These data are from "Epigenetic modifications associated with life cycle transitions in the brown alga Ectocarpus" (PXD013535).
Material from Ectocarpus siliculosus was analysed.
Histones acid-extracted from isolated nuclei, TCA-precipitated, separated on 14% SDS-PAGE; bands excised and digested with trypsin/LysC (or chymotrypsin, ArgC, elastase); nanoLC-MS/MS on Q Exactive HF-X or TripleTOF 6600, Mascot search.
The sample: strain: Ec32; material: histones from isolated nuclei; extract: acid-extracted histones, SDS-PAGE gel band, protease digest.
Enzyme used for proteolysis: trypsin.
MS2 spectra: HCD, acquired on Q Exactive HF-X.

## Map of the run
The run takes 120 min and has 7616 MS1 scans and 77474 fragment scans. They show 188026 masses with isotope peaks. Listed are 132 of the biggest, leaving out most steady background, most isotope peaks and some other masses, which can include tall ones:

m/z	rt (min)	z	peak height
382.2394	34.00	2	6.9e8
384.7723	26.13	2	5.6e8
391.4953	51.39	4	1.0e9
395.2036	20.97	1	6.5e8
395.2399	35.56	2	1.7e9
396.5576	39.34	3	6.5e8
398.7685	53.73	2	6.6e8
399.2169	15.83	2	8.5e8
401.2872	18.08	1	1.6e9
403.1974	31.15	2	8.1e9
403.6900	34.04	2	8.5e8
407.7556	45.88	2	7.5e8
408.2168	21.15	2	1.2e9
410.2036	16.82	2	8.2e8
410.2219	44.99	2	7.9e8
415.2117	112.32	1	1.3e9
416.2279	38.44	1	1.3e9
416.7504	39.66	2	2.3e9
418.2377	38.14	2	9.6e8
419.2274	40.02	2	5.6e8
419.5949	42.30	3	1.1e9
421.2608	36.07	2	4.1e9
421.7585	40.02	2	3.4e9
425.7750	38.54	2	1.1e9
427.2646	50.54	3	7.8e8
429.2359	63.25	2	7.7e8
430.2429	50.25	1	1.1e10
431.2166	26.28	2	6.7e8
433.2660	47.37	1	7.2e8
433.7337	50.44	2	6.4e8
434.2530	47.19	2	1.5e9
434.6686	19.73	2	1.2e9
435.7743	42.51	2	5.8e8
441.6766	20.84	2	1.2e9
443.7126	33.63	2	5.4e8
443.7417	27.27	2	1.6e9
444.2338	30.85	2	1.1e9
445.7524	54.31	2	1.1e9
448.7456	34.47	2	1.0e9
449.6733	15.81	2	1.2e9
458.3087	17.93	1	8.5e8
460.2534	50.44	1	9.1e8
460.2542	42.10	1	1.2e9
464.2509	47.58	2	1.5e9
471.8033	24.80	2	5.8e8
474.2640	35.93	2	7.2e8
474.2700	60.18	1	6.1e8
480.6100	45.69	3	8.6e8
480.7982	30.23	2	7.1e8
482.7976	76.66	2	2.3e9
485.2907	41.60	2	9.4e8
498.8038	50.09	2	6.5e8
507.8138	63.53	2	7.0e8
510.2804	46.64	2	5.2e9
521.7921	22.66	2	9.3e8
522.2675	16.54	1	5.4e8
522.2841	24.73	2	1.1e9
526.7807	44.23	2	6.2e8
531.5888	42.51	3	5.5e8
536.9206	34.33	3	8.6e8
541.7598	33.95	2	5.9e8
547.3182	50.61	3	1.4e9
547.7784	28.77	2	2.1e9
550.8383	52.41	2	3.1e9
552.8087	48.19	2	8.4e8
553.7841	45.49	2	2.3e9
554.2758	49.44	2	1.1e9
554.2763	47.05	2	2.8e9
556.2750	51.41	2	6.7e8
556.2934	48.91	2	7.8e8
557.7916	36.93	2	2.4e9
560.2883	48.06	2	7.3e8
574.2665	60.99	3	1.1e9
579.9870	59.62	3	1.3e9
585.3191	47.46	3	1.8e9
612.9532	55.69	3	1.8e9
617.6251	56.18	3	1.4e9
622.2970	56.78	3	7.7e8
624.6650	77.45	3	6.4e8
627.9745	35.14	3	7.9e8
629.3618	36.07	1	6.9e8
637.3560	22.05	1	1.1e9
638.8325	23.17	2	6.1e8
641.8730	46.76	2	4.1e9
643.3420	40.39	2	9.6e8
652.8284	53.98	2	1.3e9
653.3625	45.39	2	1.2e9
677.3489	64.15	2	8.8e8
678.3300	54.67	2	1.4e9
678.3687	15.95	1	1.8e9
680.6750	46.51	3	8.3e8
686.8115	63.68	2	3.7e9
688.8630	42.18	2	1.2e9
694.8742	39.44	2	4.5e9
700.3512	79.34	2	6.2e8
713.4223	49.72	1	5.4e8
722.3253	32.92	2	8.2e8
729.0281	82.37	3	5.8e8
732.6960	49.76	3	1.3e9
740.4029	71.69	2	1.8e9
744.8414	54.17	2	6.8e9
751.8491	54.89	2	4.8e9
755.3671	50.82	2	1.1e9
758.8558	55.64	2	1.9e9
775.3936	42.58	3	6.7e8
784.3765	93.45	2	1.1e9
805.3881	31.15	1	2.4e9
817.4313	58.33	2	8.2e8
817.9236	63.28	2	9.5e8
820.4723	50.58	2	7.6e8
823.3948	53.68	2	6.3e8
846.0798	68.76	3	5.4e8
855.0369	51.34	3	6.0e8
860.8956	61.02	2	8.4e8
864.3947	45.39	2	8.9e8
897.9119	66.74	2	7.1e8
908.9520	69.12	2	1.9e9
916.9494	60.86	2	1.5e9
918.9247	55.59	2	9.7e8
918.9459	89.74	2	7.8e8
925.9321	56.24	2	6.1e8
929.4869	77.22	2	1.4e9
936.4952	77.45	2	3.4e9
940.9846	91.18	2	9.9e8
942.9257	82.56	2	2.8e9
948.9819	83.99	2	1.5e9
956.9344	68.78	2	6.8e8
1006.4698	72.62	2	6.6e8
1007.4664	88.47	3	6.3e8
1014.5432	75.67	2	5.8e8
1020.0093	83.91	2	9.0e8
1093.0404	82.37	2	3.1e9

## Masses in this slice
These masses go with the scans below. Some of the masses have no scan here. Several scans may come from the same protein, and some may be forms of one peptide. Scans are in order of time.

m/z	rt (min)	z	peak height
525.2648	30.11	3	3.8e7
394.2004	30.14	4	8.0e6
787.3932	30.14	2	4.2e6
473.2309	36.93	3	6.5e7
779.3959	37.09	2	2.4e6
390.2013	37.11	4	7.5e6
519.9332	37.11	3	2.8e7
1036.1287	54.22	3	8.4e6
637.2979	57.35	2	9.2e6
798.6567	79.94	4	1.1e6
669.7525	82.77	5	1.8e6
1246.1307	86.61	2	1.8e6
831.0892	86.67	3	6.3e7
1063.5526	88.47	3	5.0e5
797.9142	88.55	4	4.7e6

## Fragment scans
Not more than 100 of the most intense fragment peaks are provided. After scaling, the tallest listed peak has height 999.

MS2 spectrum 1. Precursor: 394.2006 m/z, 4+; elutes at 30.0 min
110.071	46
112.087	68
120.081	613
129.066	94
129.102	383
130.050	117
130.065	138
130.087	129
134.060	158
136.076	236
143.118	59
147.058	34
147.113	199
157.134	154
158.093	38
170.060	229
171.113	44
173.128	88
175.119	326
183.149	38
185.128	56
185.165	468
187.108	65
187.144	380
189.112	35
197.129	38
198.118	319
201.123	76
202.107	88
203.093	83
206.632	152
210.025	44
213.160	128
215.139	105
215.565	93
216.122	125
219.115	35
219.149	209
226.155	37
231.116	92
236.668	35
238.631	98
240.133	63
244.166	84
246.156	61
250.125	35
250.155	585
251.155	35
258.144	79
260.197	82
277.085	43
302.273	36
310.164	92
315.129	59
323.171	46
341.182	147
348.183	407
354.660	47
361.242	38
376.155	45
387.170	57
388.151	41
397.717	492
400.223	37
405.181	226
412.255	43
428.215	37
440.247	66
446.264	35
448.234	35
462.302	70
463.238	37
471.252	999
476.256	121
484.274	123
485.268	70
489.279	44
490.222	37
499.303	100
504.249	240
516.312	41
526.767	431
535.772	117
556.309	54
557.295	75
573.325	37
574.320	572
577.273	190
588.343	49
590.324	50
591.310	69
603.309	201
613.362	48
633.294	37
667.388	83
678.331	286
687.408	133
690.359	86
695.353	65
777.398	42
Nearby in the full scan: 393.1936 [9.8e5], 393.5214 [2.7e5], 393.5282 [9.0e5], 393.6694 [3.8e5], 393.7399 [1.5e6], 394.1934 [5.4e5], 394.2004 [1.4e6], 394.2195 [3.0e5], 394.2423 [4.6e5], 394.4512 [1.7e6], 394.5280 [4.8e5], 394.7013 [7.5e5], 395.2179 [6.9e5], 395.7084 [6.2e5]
Peptide: KEM(ox)VEFVSNYRR
Estimated confidence: 0.99
Protein: Photosystem II 11 kDa protein (PSB, D8LJ72)
Identified fragments:
| m/z | ion |
|---|---|
| 471.25 | y7++ |
| 120.08 | imm F |
| 397.72 | y6++ |
| 526.77 | y8-H2O++ |
| 348.18 | y5++ |
| 175.12 | y1+ |
| 678.33 | y5-NH3+ |
| 504.25 | b4+ |
| 136.08 | imm Y |
| 405.18 | b3+ |
| 341.18 | b3-CH4SO+ |
| 476.26 | a4+ |
| 535.77 | y8++ |
| 203.09 | b3++ |
| 258.14 | b2+ |
| 112.09 | imm R-NH3 |
| 440.25 | b4-CH4SO+ |
| 695.35 | y5+ |
| 240.13 | b2-H2O+ |
| 387.17 | b3-H2O+ |
| 376.16 | internal EM(ox)V |
| 777.40 | y6-NH3+ |
| 388.15 | b3-NH3+ |
| 158.09 | y1-NH3+ |
| 633.29 | b5+ |

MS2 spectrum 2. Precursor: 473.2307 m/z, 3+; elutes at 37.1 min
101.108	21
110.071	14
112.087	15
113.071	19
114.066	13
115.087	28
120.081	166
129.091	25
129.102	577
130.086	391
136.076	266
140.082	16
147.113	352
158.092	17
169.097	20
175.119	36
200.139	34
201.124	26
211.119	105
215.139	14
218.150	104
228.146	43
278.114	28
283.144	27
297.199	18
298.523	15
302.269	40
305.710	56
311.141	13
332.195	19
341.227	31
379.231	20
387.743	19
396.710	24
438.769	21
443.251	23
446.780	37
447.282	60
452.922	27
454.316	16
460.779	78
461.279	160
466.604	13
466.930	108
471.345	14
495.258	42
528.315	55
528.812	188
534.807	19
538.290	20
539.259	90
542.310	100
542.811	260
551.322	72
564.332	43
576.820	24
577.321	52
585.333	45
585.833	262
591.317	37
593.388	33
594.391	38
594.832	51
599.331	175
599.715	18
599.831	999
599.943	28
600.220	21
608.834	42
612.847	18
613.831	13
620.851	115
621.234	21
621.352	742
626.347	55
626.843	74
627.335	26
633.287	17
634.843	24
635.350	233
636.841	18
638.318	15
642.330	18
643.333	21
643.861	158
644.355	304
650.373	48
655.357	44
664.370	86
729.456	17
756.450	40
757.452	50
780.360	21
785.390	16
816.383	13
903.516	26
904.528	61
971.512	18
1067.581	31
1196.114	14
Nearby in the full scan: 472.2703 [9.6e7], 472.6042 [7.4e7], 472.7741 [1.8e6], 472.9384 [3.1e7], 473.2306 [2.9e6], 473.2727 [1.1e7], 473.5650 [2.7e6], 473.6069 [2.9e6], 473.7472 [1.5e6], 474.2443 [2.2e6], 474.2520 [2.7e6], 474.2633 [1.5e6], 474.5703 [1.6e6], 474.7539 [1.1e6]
Peptide: not identified

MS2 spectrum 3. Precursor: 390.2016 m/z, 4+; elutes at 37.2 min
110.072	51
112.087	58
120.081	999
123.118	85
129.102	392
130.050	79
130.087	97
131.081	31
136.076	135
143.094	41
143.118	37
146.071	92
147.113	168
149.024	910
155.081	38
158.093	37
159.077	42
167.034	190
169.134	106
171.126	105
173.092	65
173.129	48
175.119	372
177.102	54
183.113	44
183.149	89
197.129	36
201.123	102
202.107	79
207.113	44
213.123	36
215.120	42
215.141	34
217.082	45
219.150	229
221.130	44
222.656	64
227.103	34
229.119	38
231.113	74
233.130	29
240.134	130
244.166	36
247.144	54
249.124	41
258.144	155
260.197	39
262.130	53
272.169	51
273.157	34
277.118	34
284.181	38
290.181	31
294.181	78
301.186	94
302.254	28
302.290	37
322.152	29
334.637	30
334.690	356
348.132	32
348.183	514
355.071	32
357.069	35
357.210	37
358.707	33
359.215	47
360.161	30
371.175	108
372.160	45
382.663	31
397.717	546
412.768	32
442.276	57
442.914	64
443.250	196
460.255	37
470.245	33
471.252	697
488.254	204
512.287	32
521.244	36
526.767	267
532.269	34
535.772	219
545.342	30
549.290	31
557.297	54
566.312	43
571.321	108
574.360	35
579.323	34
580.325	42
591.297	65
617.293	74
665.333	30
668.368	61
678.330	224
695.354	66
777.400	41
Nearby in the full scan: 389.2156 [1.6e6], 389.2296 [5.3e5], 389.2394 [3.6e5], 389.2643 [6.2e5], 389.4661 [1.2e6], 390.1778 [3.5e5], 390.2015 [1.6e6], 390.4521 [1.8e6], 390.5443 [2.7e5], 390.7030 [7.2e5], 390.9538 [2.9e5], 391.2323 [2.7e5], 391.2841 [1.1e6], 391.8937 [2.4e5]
Relative to scan 1, the neutral mass is about 16.00 Da lighter. Shared peaks include scan 1's b2+, y1+, y5+, y5++, y6++, y7++ and y8++. Moved by the same mass: that scan's b4+ to 488.25, b5+ to 617.29.
Peptide: KEMVEFVSNYRR
Estimated confidence: 0.99
Protein: Photosystem II 11 kDa protein (PSB, D8LJ72)
Identified fragments:
| m/z | ion |
|---|---|
| 120.08 | imm F |
| 471.25 | y7++ |
| 397.72 | y6++ |
| 348.18 | y5++ |
| 175.12 | y1+ |
| 526.77 | y8-H2O++ |
| 219.15 | internal FV-CO |
| 678.33 | y5-NH3+ |
| 535.77 | y8++ |
| 488.25 | b4+ |
| 258.14 | b2+ |
| 136.08 | imm Y |
| 240.13 | b2-H2O+ |
| 371.18 | b3-H2O+ |
| 201.12 | internal VE-CO |
| 617.29 | b5+ |
| 695.35 | y5+ |
| 591.30 | y4-NH3+ |
| 112.09 | imm R-NH3 |
| 247.14 | internal FV |
| 372.16 | b3-NH3+ |
| 249.12 | internal EF-CO |
| 777.40 | y6-NH3+ |
| 229.12 | internal VE |
| 158.09 | y1-NH3+ |
| 460.26 | a4+ |
| 521.24 | internal SNYR |
| 277.12 | internal EF |
| 470.25 | b4-H2O+ |
| 360.16 | internal EMV |

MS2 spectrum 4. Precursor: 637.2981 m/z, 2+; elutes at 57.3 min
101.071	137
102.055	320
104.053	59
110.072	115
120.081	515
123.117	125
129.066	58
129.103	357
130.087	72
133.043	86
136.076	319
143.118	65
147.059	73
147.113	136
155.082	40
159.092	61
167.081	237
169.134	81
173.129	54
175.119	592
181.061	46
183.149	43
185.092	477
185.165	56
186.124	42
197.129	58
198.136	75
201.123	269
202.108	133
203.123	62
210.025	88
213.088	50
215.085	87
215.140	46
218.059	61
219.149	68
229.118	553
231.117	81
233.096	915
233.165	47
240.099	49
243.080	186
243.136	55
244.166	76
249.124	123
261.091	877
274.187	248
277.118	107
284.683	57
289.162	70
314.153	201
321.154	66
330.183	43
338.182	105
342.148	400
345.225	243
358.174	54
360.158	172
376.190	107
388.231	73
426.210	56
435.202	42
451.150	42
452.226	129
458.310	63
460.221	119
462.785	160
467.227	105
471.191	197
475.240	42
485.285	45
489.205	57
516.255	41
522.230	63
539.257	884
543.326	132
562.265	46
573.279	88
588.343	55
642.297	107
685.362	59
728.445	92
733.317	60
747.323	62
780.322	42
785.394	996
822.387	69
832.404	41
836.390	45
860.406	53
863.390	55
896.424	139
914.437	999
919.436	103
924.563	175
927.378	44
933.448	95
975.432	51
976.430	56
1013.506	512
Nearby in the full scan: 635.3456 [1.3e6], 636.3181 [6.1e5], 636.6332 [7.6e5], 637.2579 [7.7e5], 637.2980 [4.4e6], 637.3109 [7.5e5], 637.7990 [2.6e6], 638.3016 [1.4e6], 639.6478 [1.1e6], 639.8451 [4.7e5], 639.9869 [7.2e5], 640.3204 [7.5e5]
Peptide: EMVEFVSNYR
Estimated confidence: 0.99
Protein: Photosystem II 11 kDa protein (PSB, D8LJ72)
Identified fragments:
| m/z | ion |
|---|---|
| 914.44 | y7+ |
| 785.39 | y6+ |
| 233.10 | a2+ |
| 539.26 | y4+ |
| 261.09 | b2+ |
| 175.12 | y1+ |
| 229.12 | internal VE |
| 120.08 | imm F |
| 1013.51 | y8+ |
| 342.15 | b3-H2O+ |
| 102.06 | a1+ |
| 136.08 | imm Y |
| 201.12 | internal VE-CO |
| 471.19 | b4-H2O+ |
| 243.08 | b2-H2O+ |
| 360.16 | b3+ |
| 896.42 | y7-H2O+ |
| 452.23 | y3+ |
| 249.12 | internal EF-CO |
| 376.19 | internal VEF |
| 277.12 | internal EF |
| 338.18 | y2+ |
| 231.12 | internal MV |
| 321.15 | y2-NH3+ |
| 522.23 | y4-NH3+ |
| 203.12 | internal MV-CO |
| 104.05 | imm M |
| 489.21 | b4+ |
| 358.17 | internal VEF-H2O |
| 435.20 | y3-NH3+ |

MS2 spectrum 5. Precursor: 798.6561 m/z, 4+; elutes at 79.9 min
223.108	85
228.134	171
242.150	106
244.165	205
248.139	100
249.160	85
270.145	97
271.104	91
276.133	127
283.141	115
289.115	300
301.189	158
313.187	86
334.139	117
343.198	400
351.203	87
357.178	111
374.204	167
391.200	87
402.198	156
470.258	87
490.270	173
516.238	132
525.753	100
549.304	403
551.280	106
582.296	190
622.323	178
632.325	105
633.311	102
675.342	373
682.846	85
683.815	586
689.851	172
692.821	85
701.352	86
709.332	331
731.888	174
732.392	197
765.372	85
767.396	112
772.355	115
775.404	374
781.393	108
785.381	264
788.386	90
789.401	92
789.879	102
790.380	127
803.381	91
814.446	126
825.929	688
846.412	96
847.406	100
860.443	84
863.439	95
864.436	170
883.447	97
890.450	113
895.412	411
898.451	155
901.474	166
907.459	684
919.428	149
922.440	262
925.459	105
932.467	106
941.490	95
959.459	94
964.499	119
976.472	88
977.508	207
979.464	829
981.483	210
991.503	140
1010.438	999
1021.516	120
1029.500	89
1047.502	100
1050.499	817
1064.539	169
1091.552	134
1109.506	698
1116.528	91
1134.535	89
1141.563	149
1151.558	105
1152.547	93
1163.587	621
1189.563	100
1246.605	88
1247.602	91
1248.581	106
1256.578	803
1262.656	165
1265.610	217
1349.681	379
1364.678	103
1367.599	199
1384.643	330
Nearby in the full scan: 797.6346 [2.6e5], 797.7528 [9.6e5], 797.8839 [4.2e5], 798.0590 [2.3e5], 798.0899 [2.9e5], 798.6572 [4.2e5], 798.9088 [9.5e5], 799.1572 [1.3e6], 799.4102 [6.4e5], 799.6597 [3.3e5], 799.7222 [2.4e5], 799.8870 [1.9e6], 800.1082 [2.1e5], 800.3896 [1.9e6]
Peptide: SSNINGKLSYSNLYTSISVLAGHYASYGPK
Estimated confidence: 0.99
Protein: Photosystem II 11 kDa protein (PSB, D8LJ72)
Identified fragments:
| m/z | ion |
|---|---|
| 979.46 | y9+ |
| 1050.50 | y10+ |
| 825.93 | y16++ |
| 907.46 | y17++ |
| 1163.59 | y11+ |
| 1349.68 | y13+ |
| 775.40 | y15++ |
| 675.34 | y13++ |
| 289.12 | b3+ |
| 785.38 | y7+ |
| 922.44 | y8+ |
| 1265.61 | b12+ |
| 244.17 | y2+ |
| 732.39 | y14++ isotope |
| 582.30 | y11++ |
| 622.32 | y6+ |
| 731.89 | y14++ |
| 689.85 | b13++ |
| 228.13 | internal NI |
| 1064.54 | b10+ |
| 374.20 | a4+ |
| 901.47 | b9+ |
| 1262.66 | y12+ |
| 301.19 | y3+ |
| 402.20 | b4+ |
| 898.45 | y17-H2O++ |
| 516.24 | b5+ |
| 814.45 | b8+ |
| 551.28 | y5+ |
| 1248.58 | b12-NH3+ |
| 242.15 | internal LAG |
| 1151.56 | b11+ |
| 1364.68 | b26++ |
| 633.31 | b12++ |
| 525.75 | y10++ |
| 1047.50 | b10-NH3+ |
| 271.10 | b3-H2O+ |
| 1247.60 | b12-H2O+ |
| 1134.54 | b11-NH3+ |
| 391.20 | internal NLY |
| 701.35 | b7+ |

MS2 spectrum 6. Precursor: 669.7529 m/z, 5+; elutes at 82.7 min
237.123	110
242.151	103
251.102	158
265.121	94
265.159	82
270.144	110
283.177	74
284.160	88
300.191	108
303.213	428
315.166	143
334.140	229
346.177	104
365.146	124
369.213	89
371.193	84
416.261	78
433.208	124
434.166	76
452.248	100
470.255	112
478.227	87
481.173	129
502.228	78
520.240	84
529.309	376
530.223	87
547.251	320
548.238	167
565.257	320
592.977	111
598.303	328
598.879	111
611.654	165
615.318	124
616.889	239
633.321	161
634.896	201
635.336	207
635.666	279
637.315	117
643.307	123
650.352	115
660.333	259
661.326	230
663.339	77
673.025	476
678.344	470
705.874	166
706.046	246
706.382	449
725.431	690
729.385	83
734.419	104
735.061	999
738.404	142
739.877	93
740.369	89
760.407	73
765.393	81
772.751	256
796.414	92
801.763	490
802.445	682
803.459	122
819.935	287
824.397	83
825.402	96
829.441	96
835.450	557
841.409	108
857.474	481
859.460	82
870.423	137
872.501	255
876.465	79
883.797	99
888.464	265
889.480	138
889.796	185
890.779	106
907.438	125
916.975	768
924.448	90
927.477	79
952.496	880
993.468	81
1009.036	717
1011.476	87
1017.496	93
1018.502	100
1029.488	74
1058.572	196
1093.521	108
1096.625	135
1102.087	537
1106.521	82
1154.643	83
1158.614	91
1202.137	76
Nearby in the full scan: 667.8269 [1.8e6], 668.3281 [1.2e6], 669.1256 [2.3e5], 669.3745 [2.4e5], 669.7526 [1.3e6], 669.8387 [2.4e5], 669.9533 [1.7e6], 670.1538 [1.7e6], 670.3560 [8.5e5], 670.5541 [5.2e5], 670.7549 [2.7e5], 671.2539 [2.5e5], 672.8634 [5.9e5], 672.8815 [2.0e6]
Peptide: LSYSNLYTSISVLAGHYASYGPKFPVPEKR
Estimated confidence: 0.99
Protein: Photosystem II 11 kDa protein (PSB, D8LJ72)
Identified fragments:
| m/z | ion |
|---|---|
| 735.06 | y20+++ |
| 952.50 | y17++ |
| 916.98 | y16++ |
| 1009.04 | y18++ |
| 725.43 | y6+ |
| 835.45 | y23+++ |
| 1102.09 | y20++ |
| 801.76 | y22+++ |
| 673.03 | y18+++ |
| 678.34 | b6+ |
| 706.38 | y19+++ isotope |
| 303.21 | y2+ |
| 529.31 | y4+ |
| 565.26 | b5+ |
| 547.25 | b5-H2O+ |
| 819.94 | y14++ |
| 635.67 | y17+++ isotope |
| 888.46 | y15++ |
| 660.33 | b6-H2O+ |
| 772.75 | y21+++ |
| 872.50 | y7+ |
| 706.05 | y19+++ |
| 661.33 | b6-NH3+ |
| 635.34 | y17+++ |
| 1058.57 | y19++ |
| 889.80 | y24+++ |
| 548.24 | b5-NH3+ |
| 611.65 | y16+++ |
| 251.10 | internal SY |
| 315.17 | internal SNL |
| 738.40 | y13++ |
| 433.21 | b4-H2O+ |
| 365.15 | internal YSN |
| 650.35 | a6+ |
| 841.41 | b7+ |
| 300.19 | internal ISV |
| 346.18 | b3-H2O+ |
| 242.15 | internal LAG |
| 1158.61 | y21++ |
| 924.45 | b8-H2O+ |
| 1011.48 | b9-H2O+ |
| 478.23 | internal YSNL |
| 265.16 | y4++ |
| 1202.14 | y22++ |
| 283.18 | internal GPK |
| 1029.49 | b9+ |

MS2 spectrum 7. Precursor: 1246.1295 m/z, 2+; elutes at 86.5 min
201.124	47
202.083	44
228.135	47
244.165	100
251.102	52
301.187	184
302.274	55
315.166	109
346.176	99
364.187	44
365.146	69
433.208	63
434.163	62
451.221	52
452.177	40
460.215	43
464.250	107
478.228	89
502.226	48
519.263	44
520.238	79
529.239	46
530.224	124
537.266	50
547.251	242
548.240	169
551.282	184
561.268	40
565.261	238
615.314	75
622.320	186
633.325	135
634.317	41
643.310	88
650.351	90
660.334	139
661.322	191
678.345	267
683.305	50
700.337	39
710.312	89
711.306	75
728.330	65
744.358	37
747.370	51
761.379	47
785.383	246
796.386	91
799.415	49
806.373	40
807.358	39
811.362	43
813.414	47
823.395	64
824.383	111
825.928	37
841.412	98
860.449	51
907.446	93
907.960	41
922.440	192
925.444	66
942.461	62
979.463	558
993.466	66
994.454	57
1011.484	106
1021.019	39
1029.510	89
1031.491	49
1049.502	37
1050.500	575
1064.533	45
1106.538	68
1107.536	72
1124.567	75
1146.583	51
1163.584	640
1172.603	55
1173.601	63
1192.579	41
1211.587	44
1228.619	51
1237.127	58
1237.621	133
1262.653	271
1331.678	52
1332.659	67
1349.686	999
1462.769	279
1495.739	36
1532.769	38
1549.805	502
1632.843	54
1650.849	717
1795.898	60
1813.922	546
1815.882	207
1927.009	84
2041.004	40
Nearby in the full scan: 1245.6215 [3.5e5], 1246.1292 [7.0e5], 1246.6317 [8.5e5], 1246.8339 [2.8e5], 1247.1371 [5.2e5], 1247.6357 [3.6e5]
Against scan 5, this peptide measures about 700.35 Da lighter. Recurring here: scan 5's y7+, y8+, y9+, y10+, y11+, y12+, y13+ and y16++. Shifted by that mass: that scan's b9+ to 201.12 (b2+ here), b10+ to 364.19 (b3+ here), b12+ to 565.26 (b5+ here).
Peptide: LSYSNLYTSISVLAGHYASYGPK
Estimated confidence: 0.99
Protein: Photosystem II 11 kDa protein (PSB, D8LJ72)
Identified fragments:
| m/z | ion |
|---|---|
| 1349.69 | y13+ |
| 1650.85 | y16+ |
| 1163.58 | y11+ |
| 1050.50 | y10+ |
| 979.46 | y9+ |
| 1813.92 | y17+ |
| 1549.81 | y15+ |
| 1462.77 | y14+ |
| 1262.65 | y12+ |
| 678.35 | b6+ |
| 785.38 | y7+ |
| 547.25 | b5-H2O+ |
| 565.26 | b5+ |
| 922.44 | y8+ |
| 661.32 | b6-NH3+ |
| 622.32 | y6+ |
| 301.19 | y3+ |
| 551.28 | y5+ |
| 548.24 | b5-NH3+ |
| 660.33 | b6-H2O+ |
| 1237.62 | precursor-NH3++ |
| 824.38 | b7-NH3+ |
| 315.17 | internal SNL |
| 464.25 | y4+ |
| 1011.48 | b9-H2O+ |
| 244.17 | y2+ |
| 346.18 | b3-H2O+ |
| 841.41 | b7+ |
| 650.35 | a6+ |
| 478.23 | internal YSNL |
| 1927.01 | y18+ |
| 365.15 | internal YSN |
| 1332.66 | y13-NH3+ |
| 823.40 | b7-H2O+ |
| 433.21 | b4-H2O+ |
| 942.46 | b8+ |
| 1795.90 | y17-H2O+ |
| 1237.13 | precursor-H2O++ |
| 1632.84 | y16-H2O+ |
| 251.10 | internal SY |
| 1331.68 | y13-H2O+ |
| 451.22 | b4+ |
| 537.27 | a5+ |
| 201.12 | b2+ |
| 228.14 | internal NL |
| 813.41 | a7+ |
| 1064.53 | y20++ |
| 202.08 | internal SN |
| 1211.59 | b11-H2O+ |
| 364.19 | b3+ |
| 452.18 | internal SYSN |
| 1021.02 | y19++ |
| 1532.77 | y15-NH3+ |
| 825.93 | y16++ |

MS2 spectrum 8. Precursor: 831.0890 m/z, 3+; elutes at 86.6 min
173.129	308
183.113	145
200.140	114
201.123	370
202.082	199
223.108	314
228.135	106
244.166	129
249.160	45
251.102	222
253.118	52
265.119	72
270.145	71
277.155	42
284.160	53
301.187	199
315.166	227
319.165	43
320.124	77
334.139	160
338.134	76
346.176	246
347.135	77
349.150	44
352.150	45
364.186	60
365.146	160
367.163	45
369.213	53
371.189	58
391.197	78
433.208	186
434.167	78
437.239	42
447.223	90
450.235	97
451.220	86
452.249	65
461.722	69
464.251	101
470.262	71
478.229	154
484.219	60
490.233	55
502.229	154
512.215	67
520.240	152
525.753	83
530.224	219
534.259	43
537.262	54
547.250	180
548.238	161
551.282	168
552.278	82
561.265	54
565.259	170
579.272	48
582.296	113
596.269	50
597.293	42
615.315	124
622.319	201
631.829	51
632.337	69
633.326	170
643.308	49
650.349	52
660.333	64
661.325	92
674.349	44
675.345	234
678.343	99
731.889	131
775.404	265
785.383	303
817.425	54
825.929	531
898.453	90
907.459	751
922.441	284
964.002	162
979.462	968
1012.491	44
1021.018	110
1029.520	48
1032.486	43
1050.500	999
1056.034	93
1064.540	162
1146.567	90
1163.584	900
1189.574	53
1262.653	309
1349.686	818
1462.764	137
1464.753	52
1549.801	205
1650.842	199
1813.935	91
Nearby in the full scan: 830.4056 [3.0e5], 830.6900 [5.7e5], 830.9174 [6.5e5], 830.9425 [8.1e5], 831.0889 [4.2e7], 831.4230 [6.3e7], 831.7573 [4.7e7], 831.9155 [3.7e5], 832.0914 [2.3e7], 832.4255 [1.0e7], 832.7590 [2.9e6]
The same neutral mass as scan 7, at another charge and at about the same time. Recurring here: scan 7's y12+, y13+, y14+, y15+, y16+, y16++, y19++ and y20++.
Peptide: LSYSNLYTSISVLAGHYASYGPK
Estimated confidence: 0.99
Protein: Photosystem II 11 kDa protein (PSB, D8LJ72)
Identified fragments:
| m/z | ion |
|---|---|
| 1050.50 | y10+ |
| 979.46 | y9+ |
| 1163.58 | y11+ |
| 1349.69 | y13+ |
| 907.46 | y17++ |
| 825.93 | y16++ |
| 201.12 | b2+ |
| 223.11 | internal SY-CO |
| 1262.65 | y12+ |
| 173.13 | a2+ |
| 785.38 | y7+ |
| 922.44 | y8+ |
| 775.40 | y15++ |
| 346.18 | b3-H2O+ |
| 675.35 | y13++ |
| 315.17 | internal SNL |
| 251.10 | internal SY |
| 1549.80 | y15+ |
| 622.32 | y6+ |
| 202.08 | internal SN |
| 301.19 | y3+ |
| 1650.84 | y16+ |
| 433.21 | b4-H2O+ |
| 547.25 | b5-H2O+ |
| 565.26 | b5+ |
| 551.28 | y5+ |
| 964.00 | y18++ |
| 1064.54 | y20++ |
| 548.24 | b5-NH3+ |
| 365.15 | internal YSN |
| 334.14 | internal YTS-H2O |
| 478.23 | internal YSNL |
| 183.11 | b2-H2O+ |
| 1462.76 | y14+ |
| 731.89 | y14++ |
| 244.17 | y2+ |
| 200.14 | internal NL-CO |
| 582.30 | y11++ |
| 1021.02 | y19++ |
| 228.14 | internal NL |
| 464.25 | y4+ |
| 678.34 | b6+ |
| 1056.03 | y20-NH3++ |
| 661.33 | b6-NH3+ |
| 447.22 | y4-NH3+ |
| 898.45 | y17-H2O++ |
| 1146.57 | y11-NH3+ |
| 451.22 | b4+ |
| 525.75 | y10++ |
| 391.20 | internal NLY |
| 320.12 | internal SYS-H2O |
| 347.14 | internal YSN-H2O |
| 338.13 | internal SYS |
| 265.12 | internal YT |
| 461.72 | y8++ |
| 660.33 | b6-H2O+ |
| 364.19 | b3+ |
| 490.23 | y9++ |
| 284.16 | y3-NH3+ |
| 650.35 | a6+ |
| 631.83 | y12++ |
| 249.16 | internal LY-CO |
| 352.15 | internal YTS |
| 534.26 | y5-NH3+ |
| 1032.49 | y10-H2O+ |
| 277.16 | internal LY |

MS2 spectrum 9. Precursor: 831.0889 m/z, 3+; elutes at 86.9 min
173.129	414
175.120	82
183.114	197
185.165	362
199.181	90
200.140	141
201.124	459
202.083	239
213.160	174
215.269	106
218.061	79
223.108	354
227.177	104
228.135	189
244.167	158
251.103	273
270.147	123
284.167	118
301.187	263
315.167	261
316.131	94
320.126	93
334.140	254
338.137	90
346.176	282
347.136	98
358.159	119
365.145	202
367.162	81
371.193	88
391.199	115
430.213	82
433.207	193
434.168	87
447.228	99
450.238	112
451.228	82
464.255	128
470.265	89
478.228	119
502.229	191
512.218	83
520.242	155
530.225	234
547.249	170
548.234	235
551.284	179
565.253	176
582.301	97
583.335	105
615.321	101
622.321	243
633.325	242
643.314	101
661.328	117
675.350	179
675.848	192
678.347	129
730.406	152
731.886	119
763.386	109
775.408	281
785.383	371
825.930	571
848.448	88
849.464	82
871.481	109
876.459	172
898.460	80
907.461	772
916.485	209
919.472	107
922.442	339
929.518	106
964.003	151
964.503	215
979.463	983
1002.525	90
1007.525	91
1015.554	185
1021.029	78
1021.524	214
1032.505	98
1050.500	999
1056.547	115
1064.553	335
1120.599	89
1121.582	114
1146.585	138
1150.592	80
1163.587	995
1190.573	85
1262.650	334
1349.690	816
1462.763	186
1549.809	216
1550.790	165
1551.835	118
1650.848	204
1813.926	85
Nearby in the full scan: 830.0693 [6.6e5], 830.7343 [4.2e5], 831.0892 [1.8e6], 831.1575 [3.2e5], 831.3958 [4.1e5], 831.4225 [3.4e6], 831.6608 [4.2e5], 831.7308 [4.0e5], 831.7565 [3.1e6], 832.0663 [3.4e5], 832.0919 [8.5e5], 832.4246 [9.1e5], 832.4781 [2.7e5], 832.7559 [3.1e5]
Same precursor as scan 8 and at about the same time. Shared peaks include scan 8's y15+, y15++, y16+, y16++, y17++, y18++, y19++ and y20++.
Peptide: LSYSNLYTSISVLAGHYASYGPK
Estimated confidence: 0.99
Protein: Photosystem II 11 kDa protein (PSB, D8LJ72)
Identified fragments:
| m/z | ion |
|---|---|
| 1050.50 | y10+ |
| 1163.59 | y11+ |
| 979.46 | y9+ |
| 1349.69 | y13+ |
| 907.46 | y17++ |
| 825.93 | y16++ |
| 201.12 | b2+ |
| 173.13 | a2+ |
| 785.38 | y7+ |
| 185.17 | internal VL-CO |
| 223.11 | internal SY-CO |
| 922.44 | y8+ |
| 1064.55 | y20++ |
| 1262.65 | y12+ |
| 346.18 | b3-H2O+ |
| 775.41 | y15++ |
| 251.10 | internal SY |
| 301.19 | y3+ |
| 315.17 | internal SNL |
| 622.32 | y6+ |
| 202.08 | internal SN |
| 548.23 | b5-NH3+ |
| 1549.81 | y15+ |
| 964.50 | y18++ isotope |
| 1650.85 | y16+ |
| 365.15 | internal YSN |
| 183.11 | b2-H2O+ |
| 433.21 | b4-H2O+ |
| 675.85 | y13++ isotope |
| 228.14 | internal NL |
| 1462.76 | y14+ |
| 675.35 | y13++ |
| 551.28 | y5+ |
| 213.16 | internal VL |
| 547.25 | b5-H2O+ |
| 244.17 | y2+ |
| 964.00 | y18++ |
| 200.14 | internal NL-CO |
| 678.35 | b6+ |
| 464.26 | y4+ |
| 478.23 | internal YSNL |
| 731.89 | y14++ |
| 661.33 | b6-NH3+ |
| 391.20 | internal NLY |
| 447.23 | y4-NH3+ |
| 1032.51 | y10-H2O+ |
| 347.14 | internal YSN-H2O |
| 582.30 | y11++ |
| 320.13 | internal SYS-H2O |
| 338.14 | internal SYS |
| 1813.93 | y17+ |
| 898.46 | y17-H2O++ |
| 1021.03 | y19++ |

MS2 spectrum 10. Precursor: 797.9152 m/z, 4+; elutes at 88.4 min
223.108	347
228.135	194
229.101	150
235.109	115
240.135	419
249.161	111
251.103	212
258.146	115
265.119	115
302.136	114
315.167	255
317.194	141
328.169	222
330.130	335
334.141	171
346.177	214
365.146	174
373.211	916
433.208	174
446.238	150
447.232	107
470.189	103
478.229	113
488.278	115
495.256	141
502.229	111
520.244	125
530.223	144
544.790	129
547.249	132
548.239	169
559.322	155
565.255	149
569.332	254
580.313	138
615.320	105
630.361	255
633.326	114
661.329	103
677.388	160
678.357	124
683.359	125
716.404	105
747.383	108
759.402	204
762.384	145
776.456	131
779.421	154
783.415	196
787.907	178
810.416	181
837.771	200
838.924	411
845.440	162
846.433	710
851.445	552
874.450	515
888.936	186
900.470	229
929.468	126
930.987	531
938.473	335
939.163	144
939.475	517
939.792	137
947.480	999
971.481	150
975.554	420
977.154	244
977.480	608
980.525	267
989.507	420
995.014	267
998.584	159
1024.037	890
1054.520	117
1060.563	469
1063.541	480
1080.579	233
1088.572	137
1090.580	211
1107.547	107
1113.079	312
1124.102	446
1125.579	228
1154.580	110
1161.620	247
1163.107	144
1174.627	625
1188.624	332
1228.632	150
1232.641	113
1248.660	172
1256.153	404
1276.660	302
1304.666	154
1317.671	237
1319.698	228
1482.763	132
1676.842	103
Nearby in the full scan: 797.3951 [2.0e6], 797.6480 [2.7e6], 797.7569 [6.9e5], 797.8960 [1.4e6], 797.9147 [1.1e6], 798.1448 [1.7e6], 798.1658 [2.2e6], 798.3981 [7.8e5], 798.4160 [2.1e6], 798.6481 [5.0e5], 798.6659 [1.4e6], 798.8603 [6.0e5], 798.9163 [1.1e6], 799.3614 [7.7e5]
Compared with scan 6, this peptide measures about 156.10 Da lighter. Shared peaks include that scan's b5+ and b6+. Moved by the same mass, divided by the ion's charge: scan 6's y4+ to 373.21 (y3+ here), y6+ to 569.33 (y5+ here), y7+ to 716.40 (y6+ here), y15++ to 810.42 (y14++ here), y16++ to 838.92 (y15++ here).
Peptide: LSYSNLYTSISVLAGHYASYGPKFPVPEK
Estimated confidence: 0.99
Protein: Photosystem II 11 kDa protein (PSB, D8LJ72)
Identified fragments:
| m/z | ion |
|---|---|
| 373.21 | y3+ |
| 1024.04 | y19++ |
| 1174.63 | y22++ |
| 930.99 | y17++ |
| 939.48 | b26+++ |
| 874.45 | y16++ |
| 1124.10 | y21++ |
| 838.92 | y15++ |
| 1256.15 | y23++ |
| 980.53 | y18++ |
| 315.17 | internal SNL |
| 569.33 | y5+ |
| 1161.62 | y10+ |
| 1080.58 | y20++ |
| 1319.70 | y12+ |
| 346.18 | b3-H2O+ |
| 837.77 | y23+++ |
| 783.42 | y22+++ |
| 810.42 | y14++ |
| 365.15 | internal YSN |
| 433.21 | b4-H2O+ |
| 1248.66 | y11+ |
| 548.24 | b5-NH3+ |
| 845.44 | b16-NH3++ |
| 998.58 | y9+ |
| 1228.63 | b23-NH3++ |
| 565.26 | b5+ |
| 547.25 | b5-H2O+ |
| 1482.76 | y13+ |
| 678.36 | b6+ |
| 258.15 | y2-H2O+ |
| 478.23 | internal YSNL |
| 716.40 | y6+ |
| 661.33 | b6-NH3+ |
| 1676.84 | y15+ |
Further peaks fit a co-eluting peptide: ASVDDFPMVVHLVSDEKEQLTSEALEAAR, 4+, precursor 797.39. Ions: y3+ 317.19, y4+ 446.24, y5+ 559.32, y6+ 630.36, y7+ 759.40, y8+ 846.43, y9+ 947.48, y10+ 1060.56, y11+ 1188.62, y12+ 1317.67

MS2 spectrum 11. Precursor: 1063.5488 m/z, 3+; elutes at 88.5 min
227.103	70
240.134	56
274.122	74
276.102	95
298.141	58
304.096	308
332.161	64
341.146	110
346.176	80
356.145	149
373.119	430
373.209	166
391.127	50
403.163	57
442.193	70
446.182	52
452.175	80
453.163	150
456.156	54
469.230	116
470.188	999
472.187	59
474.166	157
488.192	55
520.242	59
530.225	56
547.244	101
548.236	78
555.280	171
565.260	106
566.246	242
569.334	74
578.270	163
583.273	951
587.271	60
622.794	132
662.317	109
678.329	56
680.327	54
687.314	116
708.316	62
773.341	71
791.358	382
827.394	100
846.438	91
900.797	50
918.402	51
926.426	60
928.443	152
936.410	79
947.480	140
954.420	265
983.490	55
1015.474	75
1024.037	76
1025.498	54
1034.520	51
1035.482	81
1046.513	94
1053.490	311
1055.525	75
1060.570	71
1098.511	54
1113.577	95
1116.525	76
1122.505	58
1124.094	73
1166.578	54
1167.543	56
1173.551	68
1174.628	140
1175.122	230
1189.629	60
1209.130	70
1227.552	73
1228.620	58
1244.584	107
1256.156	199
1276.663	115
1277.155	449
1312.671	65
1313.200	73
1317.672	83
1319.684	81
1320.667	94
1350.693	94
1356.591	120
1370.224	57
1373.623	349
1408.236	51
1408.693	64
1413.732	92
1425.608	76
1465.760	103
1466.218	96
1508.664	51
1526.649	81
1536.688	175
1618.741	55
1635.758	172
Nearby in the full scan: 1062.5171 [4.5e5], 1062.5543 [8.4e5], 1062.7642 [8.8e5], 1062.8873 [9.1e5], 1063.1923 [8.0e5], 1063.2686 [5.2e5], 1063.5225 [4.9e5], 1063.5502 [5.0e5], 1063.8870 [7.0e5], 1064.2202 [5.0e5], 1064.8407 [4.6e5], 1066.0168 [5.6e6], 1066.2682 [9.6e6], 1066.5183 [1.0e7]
The same neutral mass as scan 10, in a different charge state and at about the same time. Shared peaks include that scan's b5+, y3+, y5+, y12+, y19++, y21++, y22++ and y23++.
Peptide: LSYSNLYTSISVLAGHYASYGPKFPVPEK
Estimated confidence: 0.90
Protein: Photosystem II 11 kDa protein (PSB, D8LJ72)
Identified fragments:
| m/z | ion |
|---|---|
| 1175.12 | y22++ isotope |
| 1256.16 | y23++ |
| 373.21 | y3+ |
| 1174.63 | y22++ |
| 565.26 | b5+ |
| 1465.76 | y13-NH3+ |
| 547.24 | b5-H2O+ |
| 1350.69 | b25-NH3++ |
| 1319.68 | y12+ |
| 346.18 | b3-H2O+ |
| 548.24 | b5-NH3+ |
| 1024.04 | y19++ |
| 569.33 | y5+ |
| 1124.09 | y21++ |
| 1312.67 | y24++ |
| 1408.69 | b26++ |
| 1228.62 | b23-NH3++ |

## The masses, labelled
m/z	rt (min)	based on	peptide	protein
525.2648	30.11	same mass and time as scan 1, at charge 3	KEM(ox)VEFVSNYRR	PSB
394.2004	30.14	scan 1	KEM(ox)VEFVSNYRR	PSB
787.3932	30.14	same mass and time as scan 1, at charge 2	KEM(ox)VEFVSNYRR	PSB
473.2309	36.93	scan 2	unlabelled	-
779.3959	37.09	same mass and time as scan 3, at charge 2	KEMVEFVSNYRR	PSB
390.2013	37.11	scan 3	KEMVEFVSNYRR	PSB
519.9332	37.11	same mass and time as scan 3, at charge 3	KEMVEFVSNYRR	PSB
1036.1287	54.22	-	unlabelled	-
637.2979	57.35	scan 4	EMVEFVSNYR	PSB
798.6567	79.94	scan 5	SSNINGKLSYSNLYTSISVLAGHYASYGPK	PSB
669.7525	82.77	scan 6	LSYSNLYTSISVLAGHYASYGPKFPVPEKR	PSB
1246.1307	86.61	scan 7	LSYSNLYTSISVLAGHYASYGPK	PSB
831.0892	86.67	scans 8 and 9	LSYSNLYTSISVLAGHYASYGPK	PSB
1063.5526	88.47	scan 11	LSYSNLYTSISVLAGHYASYGPKFPVPEK	PSB
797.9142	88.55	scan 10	LSYSNLYTSISVLAGHYASYGPKFPVPEK	PSB

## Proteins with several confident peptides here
- Scans 1, 3, 4, 5, 6, 7, 8, 9, 10 and 11: 6 peptides of Photosystem II 11 kDa protein (PSB, D8LJ72). These scans cover residues 139-187 of its 206 residues.